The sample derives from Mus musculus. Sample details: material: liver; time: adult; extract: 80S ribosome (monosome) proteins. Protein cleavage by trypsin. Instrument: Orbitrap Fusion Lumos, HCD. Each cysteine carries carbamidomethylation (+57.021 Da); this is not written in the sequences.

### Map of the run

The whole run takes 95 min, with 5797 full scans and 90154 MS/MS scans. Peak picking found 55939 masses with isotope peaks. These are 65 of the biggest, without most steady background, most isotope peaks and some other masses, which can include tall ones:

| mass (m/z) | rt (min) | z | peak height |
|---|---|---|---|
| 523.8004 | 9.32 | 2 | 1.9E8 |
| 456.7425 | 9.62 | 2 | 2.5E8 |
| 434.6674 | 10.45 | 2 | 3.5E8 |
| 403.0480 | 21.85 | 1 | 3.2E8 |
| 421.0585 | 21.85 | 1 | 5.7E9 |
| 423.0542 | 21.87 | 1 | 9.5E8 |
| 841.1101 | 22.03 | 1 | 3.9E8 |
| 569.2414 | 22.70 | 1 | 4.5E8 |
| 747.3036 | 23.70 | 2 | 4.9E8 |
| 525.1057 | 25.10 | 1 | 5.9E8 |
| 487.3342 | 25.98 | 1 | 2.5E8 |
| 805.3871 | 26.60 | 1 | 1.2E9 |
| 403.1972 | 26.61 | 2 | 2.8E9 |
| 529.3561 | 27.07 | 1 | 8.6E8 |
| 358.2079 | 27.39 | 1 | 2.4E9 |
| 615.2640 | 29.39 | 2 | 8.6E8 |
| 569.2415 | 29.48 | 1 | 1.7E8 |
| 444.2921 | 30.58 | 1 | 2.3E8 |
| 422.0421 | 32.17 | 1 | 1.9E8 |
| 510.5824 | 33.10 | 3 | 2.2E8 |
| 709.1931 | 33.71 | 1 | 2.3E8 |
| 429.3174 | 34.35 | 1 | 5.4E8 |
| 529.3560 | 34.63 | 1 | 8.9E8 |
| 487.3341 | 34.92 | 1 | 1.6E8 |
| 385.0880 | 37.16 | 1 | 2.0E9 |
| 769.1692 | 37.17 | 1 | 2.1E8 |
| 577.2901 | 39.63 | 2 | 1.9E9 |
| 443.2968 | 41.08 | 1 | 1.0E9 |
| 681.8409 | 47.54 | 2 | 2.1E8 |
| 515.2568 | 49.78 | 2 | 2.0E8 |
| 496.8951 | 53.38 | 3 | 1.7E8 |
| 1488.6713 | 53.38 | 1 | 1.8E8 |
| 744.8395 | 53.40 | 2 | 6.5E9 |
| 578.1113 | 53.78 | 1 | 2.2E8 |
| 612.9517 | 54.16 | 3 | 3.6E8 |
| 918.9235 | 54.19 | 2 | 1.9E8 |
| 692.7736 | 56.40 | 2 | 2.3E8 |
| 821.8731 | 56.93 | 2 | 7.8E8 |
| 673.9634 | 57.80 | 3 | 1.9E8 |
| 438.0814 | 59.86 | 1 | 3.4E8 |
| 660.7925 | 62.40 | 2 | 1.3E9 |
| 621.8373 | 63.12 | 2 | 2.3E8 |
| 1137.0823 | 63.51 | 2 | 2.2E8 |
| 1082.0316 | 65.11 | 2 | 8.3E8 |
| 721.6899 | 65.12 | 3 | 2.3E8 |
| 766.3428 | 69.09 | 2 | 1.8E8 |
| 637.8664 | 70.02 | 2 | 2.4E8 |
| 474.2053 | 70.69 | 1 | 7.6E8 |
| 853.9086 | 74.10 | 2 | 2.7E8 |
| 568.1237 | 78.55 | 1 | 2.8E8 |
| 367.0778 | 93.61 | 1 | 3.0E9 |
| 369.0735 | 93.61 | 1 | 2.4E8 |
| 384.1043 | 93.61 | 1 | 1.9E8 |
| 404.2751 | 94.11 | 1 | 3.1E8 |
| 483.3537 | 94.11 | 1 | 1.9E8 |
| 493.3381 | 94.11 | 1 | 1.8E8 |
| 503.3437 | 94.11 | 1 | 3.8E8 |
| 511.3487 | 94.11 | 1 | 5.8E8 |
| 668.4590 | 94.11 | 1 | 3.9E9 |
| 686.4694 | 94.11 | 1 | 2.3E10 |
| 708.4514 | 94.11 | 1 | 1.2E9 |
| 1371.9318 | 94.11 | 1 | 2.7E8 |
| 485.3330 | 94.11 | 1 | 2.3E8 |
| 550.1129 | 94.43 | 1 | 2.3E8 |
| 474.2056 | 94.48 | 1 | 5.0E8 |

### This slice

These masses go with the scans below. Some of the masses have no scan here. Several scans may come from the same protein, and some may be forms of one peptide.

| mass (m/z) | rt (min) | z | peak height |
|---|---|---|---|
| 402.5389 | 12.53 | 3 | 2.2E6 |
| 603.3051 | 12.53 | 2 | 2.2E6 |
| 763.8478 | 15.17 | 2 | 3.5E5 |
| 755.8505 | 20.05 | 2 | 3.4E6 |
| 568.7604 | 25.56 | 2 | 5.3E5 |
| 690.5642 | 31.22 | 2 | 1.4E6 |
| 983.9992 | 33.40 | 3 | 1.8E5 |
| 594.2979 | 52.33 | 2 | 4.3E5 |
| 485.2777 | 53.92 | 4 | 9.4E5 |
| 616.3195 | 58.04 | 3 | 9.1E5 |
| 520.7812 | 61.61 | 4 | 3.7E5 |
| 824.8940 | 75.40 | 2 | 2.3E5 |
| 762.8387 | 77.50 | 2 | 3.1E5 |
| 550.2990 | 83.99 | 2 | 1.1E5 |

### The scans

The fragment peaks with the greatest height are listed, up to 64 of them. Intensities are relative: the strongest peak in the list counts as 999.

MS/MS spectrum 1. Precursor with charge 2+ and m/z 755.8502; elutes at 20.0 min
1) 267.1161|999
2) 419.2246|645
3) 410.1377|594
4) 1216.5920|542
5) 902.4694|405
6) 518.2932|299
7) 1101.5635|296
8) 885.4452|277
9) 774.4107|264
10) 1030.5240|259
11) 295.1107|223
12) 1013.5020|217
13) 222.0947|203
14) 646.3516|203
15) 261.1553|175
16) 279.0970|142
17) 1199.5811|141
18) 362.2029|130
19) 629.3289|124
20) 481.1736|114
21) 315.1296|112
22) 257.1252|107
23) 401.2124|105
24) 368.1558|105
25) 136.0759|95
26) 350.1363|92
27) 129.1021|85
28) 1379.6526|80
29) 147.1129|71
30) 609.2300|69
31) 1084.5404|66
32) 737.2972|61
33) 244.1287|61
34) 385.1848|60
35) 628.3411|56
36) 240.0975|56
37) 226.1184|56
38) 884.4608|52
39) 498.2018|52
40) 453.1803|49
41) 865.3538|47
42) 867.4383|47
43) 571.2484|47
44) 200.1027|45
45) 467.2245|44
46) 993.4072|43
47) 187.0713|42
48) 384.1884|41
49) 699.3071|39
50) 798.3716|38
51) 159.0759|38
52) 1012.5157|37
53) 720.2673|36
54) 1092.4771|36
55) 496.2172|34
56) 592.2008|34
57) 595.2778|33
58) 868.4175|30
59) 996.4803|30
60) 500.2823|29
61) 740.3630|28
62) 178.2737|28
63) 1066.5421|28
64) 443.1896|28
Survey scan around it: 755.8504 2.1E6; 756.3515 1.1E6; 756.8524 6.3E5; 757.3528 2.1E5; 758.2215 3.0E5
Rank 1: MYDAQQQQVGTNK, probability 99%
What each peak is: 129.1021 = y1-18, 136.0759 = imm(Y), 147.1129 = y1, 159.0759 = internal-GT, 187.0713 = internal-DA, 200.1027 = internal-AQ, 244.1287 = y2-17, 257.1252 = internal-QQ, 261.1553 = y2, 267.1161 = a2, 279.0970 = internal-YD, 295.1107 = b2, 315.1296 = internal-DAQ, 350.1363 = internal-YDA, 362.2029 = y3, 385.1848 = internal-QQQ, 401.2124 = y4-18, 410.1377 = b3, 419.2246 = y4, 443.1896 = internal-DAQQ, 453.1803 = a4, 481.1736 = b4, 500.2823 = y5-18, 518.2932 = y5, 592.2008 = b5-17, 609.2300 = b5, 628.3411 = y6-18, 629.3289 = y6-17, 646.3516 = y6, 720.2673 = b6-17, 737.2972 = b6, 774.4107 = y7, 865.3538 = b7, 884.4608 = y8-18, 885.4452 = y8-17, 902.4694 = y8, 993.4072 = b8, 1012.5157 = y9-18, 1013.5020 = y9-17, 1030.5240 = y9, 1084.5404 = y10-17, 1092.4771 = b9, 1101.5635 = y10, 1216.5920 = y11, 1379.6526 = y12

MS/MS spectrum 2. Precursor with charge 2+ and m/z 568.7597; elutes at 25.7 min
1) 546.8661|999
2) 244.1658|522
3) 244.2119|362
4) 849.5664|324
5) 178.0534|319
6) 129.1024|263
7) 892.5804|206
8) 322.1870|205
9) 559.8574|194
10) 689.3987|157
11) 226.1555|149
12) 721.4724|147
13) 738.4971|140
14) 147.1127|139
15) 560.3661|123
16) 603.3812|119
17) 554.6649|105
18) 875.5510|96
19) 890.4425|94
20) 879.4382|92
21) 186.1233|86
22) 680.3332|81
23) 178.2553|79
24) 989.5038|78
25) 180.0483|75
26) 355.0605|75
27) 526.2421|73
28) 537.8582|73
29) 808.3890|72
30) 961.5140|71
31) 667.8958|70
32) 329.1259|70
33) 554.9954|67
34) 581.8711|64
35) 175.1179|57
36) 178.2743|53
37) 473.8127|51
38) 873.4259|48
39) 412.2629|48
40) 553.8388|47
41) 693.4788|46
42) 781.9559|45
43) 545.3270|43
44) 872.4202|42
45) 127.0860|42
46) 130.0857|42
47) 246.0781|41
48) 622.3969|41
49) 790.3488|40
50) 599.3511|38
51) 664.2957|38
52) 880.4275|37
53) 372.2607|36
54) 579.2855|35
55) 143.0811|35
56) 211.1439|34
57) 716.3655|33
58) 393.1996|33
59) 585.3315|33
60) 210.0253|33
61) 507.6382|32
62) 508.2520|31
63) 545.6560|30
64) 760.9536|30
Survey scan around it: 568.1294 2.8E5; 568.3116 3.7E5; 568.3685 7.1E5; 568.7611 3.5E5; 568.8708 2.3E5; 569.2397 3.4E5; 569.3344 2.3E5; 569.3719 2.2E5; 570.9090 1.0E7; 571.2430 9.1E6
Rank 1: CPAQTAADFR, probability 90%
What each peak is: 175.1179 = y1, 322.1870 = y2, 329.1259 = b3, 508.2520 = y4, 579.2855 = y5, 680.3332 = y6, 808.3890 = y7, 879.4382 = y8

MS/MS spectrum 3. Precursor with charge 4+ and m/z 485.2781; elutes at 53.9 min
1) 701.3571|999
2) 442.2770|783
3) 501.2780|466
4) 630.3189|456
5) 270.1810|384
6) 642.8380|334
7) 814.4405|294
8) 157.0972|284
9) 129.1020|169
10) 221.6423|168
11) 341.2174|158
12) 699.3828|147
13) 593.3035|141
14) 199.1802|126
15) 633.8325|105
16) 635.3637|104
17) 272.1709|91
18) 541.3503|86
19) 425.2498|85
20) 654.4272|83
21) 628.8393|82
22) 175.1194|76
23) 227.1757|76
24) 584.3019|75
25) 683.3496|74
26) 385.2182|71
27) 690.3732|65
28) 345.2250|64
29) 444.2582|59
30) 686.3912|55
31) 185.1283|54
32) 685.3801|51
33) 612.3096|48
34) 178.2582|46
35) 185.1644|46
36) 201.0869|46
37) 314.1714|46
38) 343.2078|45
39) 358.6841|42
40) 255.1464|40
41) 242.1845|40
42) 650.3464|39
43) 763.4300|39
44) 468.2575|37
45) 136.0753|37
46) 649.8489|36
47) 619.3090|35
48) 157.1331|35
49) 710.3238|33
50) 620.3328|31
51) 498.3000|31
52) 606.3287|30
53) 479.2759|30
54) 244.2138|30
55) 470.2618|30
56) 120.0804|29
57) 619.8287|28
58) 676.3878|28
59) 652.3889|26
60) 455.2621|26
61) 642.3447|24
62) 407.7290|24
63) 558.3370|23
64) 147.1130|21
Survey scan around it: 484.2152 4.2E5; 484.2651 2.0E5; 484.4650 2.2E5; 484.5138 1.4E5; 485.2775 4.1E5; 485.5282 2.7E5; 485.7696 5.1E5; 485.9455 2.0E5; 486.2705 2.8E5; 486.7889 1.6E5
Rank 1: RIDLHKGDYSVLVPGLR, probability 99%
What each peak is: 136.0753 = imm(Y), 175.1194 = y1, 221.6423 = y4(2+), 345.2250 = y3, 385.2182 = b3, 425.2498 = y4-17, 442.2770 = y4, 468.2575 = b8(2+), 498.3000 = b4, 541.3503 = y5, 584.3019 = b10-18(2+), 593.3035 = b10(2+), 633.8325 = b11-18(2+), 635.3637 = b5, 642.8380 = b11(2+), 654.4272 = y6, 690.3732 = b12-18(2+), 699.3828 = b12(2+)

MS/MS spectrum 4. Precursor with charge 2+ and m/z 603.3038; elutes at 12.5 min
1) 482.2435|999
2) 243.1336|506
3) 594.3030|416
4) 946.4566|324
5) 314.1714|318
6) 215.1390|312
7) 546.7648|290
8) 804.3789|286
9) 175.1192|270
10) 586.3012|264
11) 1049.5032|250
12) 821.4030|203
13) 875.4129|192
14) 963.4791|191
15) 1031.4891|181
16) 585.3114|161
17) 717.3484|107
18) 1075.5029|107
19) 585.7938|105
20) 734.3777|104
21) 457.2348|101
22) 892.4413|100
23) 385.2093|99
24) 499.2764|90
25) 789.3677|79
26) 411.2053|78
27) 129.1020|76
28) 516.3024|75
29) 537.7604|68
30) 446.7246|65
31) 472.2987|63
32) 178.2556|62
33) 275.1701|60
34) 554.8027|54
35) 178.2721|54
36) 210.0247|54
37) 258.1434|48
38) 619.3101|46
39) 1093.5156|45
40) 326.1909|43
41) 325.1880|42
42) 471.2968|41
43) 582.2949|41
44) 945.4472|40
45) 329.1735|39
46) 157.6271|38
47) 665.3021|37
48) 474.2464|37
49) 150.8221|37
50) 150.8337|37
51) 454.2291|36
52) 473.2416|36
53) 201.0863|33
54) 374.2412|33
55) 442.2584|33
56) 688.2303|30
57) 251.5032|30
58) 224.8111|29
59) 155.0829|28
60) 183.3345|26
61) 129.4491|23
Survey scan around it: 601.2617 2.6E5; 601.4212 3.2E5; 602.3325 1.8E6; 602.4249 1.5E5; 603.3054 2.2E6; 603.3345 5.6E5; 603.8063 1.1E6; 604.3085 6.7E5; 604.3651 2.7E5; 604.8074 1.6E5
Rank 1: IEAASMSGAGRR, probability 99%
What each peak is: 175.1192 = y1, 201.0863 = internal-EA, 215.1390 = a2, 243.1336 = b2, 314.1714 = b3, 385.2093 = b4, 411.2053 = y8(2+), 446.7246 = y9(2+), 454.2291 = b5-18, 473.2416 = y10-18(2+), 482.2435 = y10(2+), 499.2764 = y5-17, 516.3024 = y5, 537.7604 = y11-18(2+), 546.7648 = y11(2+), 586.3012 = y6-17, 594.3030 = p-18(2+), 717.3484 = y7-17, 734.3777 = y7, 804.3789 = y8-17, 821.4030 = y8, 875.4129 = y9-17, 892.4413 = y9, 946.4566 = y10-17, 963.4791 = y10, 1031.4891 = b11, 1075.5029 = y11-17

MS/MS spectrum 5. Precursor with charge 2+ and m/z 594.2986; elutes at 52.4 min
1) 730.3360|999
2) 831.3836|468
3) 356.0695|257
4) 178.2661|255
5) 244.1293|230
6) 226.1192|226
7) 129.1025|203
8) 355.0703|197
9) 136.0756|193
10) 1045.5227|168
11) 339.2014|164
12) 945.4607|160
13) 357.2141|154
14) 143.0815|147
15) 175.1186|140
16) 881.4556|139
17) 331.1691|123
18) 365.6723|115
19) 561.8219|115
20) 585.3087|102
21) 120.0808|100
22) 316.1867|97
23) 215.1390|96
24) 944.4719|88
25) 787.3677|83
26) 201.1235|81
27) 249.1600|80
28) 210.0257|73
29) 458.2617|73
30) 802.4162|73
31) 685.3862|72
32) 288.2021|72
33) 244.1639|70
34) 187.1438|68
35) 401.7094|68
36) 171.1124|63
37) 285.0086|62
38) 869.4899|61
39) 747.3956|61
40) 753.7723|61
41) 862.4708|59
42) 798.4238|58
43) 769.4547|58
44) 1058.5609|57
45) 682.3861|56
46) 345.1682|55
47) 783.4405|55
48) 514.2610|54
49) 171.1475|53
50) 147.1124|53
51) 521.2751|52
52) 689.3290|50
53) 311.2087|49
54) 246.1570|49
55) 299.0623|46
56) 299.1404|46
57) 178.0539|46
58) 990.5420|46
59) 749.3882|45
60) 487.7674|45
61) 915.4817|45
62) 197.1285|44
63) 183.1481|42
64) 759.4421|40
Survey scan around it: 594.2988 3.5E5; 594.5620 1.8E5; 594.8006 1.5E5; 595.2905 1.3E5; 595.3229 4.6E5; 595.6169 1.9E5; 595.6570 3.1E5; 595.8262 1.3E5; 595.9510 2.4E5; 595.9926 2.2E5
Rank 1: [+43.0058]-VTLTPEEEAR, probability 85%
What each peak is: 143.0815 = b1, 175.1186 = y1, 187.1438 = internal-TL-28, 197.1285 = internal-TL-18, 215.1390 = internal-TL, 226.1192 = b2-18, 244.1293 = b2, 246.1570 = y2, 316.1867 = internal-TLT, 339.2014 = b3-18, 357.2141 = b3, 365.6723 = y6(2+), 458.2617 = b4, 514.2610 = y9-18(2+), 730.3360 = y6, 831.3836 = y7, 944.4719 = y8, 1045.5227 = y9

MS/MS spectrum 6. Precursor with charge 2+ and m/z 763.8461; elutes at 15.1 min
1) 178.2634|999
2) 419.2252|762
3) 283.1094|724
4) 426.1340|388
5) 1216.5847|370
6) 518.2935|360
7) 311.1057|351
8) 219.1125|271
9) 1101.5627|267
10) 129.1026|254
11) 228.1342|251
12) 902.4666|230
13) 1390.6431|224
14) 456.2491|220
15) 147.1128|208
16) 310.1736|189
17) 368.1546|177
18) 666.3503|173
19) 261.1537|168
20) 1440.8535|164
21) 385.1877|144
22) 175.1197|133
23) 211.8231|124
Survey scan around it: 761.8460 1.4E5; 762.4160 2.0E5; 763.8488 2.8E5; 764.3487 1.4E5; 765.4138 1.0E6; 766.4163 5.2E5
Relative to scan 1, this peptide measures about 15.99 Da heavier. Shared peaks include that scan's y1, y2, y4, y5, y8, y10 and y11. Shifted by that mass: scan 1's b2 to 311.1057, b3 to 426.1340.
Rank 1: M[+15.9949]YDAQQQQVGTNK, probability 99%
What each peak is: 129.1026 = y1-18, 147.1128 = y1, 228.1342 = internal-QV, 261.1537 = y2, 283.1094 = a2, 311.1057 = b2, 419.2252 = y4, 426.1340 = b3, 518.2935 = y5, 902.4666 = y8, 1101.5627 = y10, 1216.5847 = y11

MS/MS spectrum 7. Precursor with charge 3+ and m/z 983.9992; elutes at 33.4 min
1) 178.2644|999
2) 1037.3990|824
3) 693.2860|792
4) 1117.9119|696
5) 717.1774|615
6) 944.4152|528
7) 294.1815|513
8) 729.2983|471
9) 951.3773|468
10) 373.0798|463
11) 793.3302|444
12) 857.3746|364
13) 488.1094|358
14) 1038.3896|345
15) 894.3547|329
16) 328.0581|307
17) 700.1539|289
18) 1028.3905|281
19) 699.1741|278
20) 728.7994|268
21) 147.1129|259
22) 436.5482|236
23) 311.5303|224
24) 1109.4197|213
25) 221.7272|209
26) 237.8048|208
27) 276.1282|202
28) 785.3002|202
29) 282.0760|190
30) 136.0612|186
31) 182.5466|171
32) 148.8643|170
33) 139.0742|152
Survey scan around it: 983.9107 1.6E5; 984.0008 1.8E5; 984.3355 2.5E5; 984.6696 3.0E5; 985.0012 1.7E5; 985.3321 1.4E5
Rank 1: CDN[-17.0265]DNDCGDNSDEAGCSHSCSSTQFK, probability 65% / CDNDN[-17.0265]DCGDNSDEAGCSHSCSSTQFK, probability 5%
These differ only in where the modification sits.
What each peak is for the leading candidate: 147.1129 = y1, 294.1815 = y2, 373.0798 = b3, 488.1094 = b4, 693.2860 = y12(2+), 699.1741 = b6-18, 700.1539 = b6-17, 717.1774 = b6, 728.7994 = y13(2+), 729.2983 = y13(2+) M+1, 793.3302 = y14(2+), 857.3746 = y7, 894.3547 = y16(2+), 944.4152 = y8, 951.3773 = y17(2+), 1028.3905 = y19-18(2+), 1037.3990 = y19(2+)

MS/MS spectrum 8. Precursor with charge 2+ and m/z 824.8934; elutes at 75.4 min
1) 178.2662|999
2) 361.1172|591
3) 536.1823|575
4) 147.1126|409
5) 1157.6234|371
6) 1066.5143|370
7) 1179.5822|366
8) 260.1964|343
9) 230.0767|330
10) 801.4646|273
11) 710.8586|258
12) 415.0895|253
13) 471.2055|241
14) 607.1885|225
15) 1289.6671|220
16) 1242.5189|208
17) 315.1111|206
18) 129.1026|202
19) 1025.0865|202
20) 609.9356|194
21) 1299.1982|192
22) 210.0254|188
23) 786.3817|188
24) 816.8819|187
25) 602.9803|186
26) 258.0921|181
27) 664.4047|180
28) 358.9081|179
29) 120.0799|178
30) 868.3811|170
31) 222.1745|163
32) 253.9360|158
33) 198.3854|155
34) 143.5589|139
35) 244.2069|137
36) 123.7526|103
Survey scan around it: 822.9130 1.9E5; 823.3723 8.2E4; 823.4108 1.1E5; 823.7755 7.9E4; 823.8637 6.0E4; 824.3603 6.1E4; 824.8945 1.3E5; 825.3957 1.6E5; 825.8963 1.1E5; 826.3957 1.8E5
Rank 1: [+43.0058]-GEMMDLQHGSLFLK, probability 85%
What each peak is: 120.0799 = imm(F), 129.1026 = y1-18, 147.1126 = y1, 230.0767 = b2, 260.1964 = y2, 361.1172 = b3, 607.1885 = b5, 664.4047 = y6, 801.4646 = y7, 1157.6234 = y10, 1242.5189 = b11

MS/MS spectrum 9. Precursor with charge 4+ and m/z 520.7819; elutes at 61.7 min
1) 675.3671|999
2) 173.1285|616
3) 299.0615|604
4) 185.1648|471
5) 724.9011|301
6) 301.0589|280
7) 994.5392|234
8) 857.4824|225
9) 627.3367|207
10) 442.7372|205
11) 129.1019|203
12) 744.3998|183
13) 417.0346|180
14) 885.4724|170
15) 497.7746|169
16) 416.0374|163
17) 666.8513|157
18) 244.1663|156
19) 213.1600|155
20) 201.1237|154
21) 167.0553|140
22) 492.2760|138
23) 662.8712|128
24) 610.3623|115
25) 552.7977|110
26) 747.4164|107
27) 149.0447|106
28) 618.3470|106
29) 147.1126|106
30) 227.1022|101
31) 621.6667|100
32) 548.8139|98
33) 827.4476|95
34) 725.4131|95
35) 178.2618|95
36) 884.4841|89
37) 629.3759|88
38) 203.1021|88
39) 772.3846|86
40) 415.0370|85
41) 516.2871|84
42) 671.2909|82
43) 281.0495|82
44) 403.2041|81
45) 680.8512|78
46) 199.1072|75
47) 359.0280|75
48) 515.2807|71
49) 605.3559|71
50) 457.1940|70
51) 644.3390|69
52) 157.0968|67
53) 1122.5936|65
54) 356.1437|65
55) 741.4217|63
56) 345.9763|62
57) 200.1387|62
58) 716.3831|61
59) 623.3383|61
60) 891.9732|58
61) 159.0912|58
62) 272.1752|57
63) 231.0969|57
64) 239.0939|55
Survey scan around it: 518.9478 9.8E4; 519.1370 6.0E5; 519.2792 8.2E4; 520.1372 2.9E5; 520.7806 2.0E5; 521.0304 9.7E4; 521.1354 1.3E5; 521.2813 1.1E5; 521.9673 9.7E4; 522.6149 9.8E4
Rank 1: SLPEETVDLIVHHTSFKK, probability 99%
What each peak is: 129.1019 = y1-18, 147.1126 = y1, 173.1285 = a2, 201.1237 = b2, 356.1437 = internal-PEE, 442.7372 = y7(2+), 457.1940 = internal-PEET, 492.2760 = y8(2+), 516.2871 = p-18(4+), 548.8139 = y9(2+), 605.3559 = y10(2+), 610.3623 = y5, 627.3367 = y16(3+), 662.8712 = y11(2+), 671.2909 = internal-PEETVD, 747.4164 = y6, 827.4476 = y14(2+), 884.4841 = y7, 891.9732 = y15(2+)
Likely co-fragmented peptide: LVNLQHLDLLNNR/3 at m/z 521.30, with 213.1600 = b2, 403.2041 = y3, 629.3759 = y5, 744.3998 = y6, 857.4824 = y7, 994.5392 = y8

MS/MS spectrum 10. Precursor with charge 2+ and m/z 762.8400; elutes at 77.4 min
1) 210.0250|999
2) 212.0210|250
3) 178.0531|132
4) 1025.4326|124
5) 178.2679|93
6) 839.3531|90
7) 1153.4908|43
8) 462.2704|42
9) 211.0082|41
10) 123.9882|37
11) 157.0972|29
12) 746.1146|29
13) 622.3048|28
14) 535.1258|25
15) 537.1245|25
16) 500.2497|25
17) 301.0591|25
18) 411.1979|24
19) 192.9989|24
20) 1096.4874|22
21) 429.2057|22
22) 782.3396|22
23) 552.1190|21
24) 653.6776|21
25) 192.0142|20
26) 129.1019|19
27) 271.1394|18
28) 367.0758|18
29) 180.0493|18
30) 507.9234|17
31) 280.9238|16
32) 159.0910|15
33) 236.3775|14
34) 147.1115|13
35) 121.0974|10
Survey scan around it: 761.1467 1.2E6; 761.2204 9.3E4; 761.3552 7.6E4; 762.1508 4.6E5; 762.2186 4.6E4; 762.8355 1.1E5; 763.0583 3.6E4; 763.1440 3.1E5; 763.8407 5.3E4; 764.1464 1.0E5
Rank 1: [+43.0058]-LNTGAWGCCPFAK, probability 90%
What each peak is: 129.1019 = a1, 147.1115 = y1, 157.0972 = b1, 159.0910 = imm(W), 271.1394 = b2, 411.1979 = b4-18, 429.2057 = b4, 462.2704 = y4, 500.2497 = b5, 622.3048 = y5, 782.3396 = y6, 839.3531 = y7, 1025.4326 = y8, 1096.4874 = y9, 1153.4908 = y10

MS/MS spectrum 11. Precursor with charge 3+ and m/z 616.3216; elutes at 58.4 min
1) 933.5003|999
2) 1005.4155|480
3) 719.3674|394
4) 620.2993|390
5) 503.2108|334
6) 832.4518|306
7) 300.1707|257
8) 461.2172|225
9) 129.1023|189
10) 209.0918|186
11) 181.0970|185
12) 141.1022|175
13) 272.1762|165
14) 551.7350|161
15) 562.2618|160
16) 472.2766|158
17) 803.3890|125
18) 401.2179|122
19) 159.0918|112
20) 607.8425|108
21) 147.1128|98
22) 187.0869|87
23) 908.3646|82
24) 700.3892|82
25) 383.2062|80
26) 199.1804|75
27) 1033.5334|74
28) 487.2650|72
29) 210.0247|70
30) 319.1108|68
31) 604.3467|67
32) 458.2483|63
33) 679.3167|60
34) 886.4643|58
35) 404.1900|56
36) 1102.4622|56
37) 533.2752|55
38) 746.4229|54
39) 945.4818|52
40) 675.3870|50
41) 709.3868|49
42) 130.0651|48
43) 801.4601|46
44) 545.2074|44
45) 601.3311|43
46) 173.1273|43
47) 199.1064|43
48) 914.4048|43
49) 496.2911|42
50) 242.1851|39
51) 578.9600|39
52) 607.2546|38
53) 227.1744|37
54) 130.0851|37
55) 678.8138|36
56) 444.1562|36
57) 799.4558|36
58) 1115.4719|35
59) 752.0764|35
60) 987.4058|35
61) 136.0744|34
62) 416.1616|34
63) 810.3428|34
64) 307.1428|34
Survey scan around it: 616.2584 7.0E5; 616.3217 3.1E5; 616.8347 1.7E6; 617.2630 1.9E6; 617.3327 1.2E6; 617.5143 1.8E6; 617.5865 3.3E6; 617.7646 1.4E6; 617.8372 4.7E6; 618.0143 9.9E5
Rank 1: LKGEMMDLQHGSLFLK, probability 60%
What each peak is: 129.1023 = y1-18, 130.0851 = y1-17, 141.1022 = b3-18(2+), 147.1128 = y1, 242.1851 = b2, 801.4601 = y7, 803.3890 = y14(2+)
Likely co-fragmented peptide: LWTLVSEQTR/2 at m/z 616.83, with 300.1707 = b2, 401.2179 = b3, 620.2993 = y5, 719.3674 = y6, 832.4518 = y7, 933.5003 = y8

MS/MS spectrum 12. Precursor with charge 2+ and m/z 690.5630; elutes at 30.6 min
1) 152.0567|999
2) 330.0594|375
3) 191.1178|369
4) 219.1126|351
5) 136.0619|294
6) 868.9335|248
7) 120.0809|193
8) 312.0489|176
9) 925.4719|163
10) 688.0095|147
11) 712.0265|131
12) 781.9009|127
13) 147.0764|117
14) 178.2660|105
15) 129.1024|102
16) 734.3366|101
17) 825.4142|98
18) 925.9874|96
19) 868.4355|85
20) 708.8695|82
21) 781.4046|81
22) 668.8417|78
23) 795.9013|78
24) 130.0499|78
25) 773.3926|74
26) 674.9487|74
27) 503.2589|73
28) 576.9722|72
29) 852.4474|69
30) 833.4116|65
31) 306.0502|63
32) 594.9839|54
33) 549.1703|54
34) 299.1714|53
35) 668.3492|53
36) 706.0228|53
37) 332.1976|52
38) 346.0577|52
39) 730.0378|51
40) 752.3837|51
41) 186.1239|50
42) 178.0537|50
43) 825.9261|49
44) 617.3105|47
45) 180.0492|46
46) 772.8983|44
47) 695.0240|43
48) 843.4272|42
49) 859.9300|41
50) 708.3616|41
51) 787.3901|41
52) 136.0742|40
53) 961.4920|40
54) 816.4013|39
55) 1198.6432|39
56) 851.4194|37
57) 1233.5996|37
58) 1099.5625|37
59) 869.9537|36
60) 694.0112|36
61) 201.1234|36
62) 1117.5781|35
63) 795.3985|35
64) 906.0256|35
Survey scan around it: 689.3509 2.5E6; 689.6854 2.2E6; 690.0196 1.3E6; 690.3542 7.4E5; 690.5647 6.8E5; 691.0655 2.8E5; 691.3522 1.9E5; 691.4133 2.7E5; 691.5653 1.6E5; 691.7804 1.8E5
Rank 1: no reliable match

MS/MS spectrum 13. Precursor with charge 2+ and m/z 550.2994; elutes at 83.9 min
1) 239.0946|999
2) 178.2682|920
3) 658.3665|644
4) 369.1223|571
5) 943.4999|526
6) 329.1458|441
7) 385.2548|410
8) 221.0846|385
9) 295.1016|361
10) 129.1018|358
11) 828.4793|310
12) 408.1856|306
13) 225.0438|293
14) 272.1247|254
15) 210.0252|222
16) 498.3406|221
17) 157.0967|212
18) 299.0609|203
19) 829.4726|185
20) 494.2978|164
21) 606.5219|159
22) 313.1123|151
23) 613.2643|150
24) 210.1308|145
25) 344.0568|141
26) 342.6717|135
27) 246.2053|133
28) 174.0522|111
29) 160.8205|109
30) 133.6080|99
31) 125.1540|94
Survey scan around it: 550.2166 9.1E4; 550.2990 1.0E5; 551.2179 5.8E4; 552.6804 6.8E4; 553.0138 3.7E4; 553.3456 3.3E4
Rank 1: [+43.0058]-LDGLCIPLR, probability 90%
What each peak is: 129.1018 = a1, 157.0967 = b1, 272.1247 = b2, 329.1458 = b3, 385.2548 = y3, 498.3406 = y4, 658.3665 = y5, 828.4793 = y7, 943.4999 = y8

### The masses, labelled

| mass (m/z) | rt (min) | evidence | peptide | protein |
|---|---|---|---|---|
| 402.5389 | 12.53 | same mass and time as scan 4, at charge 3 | IEAASMSGAGRR | Lrp1 |
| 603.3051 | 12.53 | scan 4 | IEAASMSGAGRR | Lrp1 |
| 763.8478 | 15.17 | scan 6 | M[+15.9949]YDAQQQQVGTNK | Lrp1 |
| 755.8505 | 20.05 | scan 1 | MYDAQQQQVGTNK | Lrp1 |
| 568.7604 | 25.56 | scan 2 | CPAQTAADFR | Acox2 |
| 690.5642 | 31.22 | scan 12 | no label | - |
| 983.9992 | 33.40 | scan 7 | CDN[-17.0265]DNDCGDNSDEAGCSHSCSSTQFK (uncertain) | Lrp1, if the peptide is right |
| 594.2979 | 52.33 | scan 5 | [+43.0058]-VTLTPEEEAR | Ldha |
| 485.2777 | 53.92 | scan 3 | RIDLHKGDYSVLVPGLR | Lrp1 |
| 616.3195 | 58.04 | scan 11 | LKGEMMDLQHGSLFLK (uncertain) | Ldha, if the peptide is right |
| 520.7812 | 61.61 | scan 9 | SLPEETVDLIVHHTSFKK | Sult1a1 |
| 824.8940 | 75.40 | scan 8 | [+43.0058]-GEMMDLQHGSLFLK | Ldha |
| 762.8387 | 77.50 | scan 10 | [+43.0058]-LNTGAWGCCPFAK | Grn |
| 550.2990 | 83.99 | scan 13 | [+43.0058]-LDGLCIPLR | Lrp1 |

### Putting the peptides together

- Scans 1, 3, 4, 6 and 13: 4 peptides of Prolow-density lipoprotein receptor-related protein 1 (Lrp1, Q91ZX7). These scans cover residues 795-807, 1072-1080, 1282-1298 and 1414-1425 of its 4545 residues. Scan 7 may belong here too.
- Scans 5 and 8: 2 peptides of L-lactate dehydrogenase A chain (Ldha, P06151). These scans cover residues 60-73 and 306-315 of its 332 residues. Scan 11 may belong here too.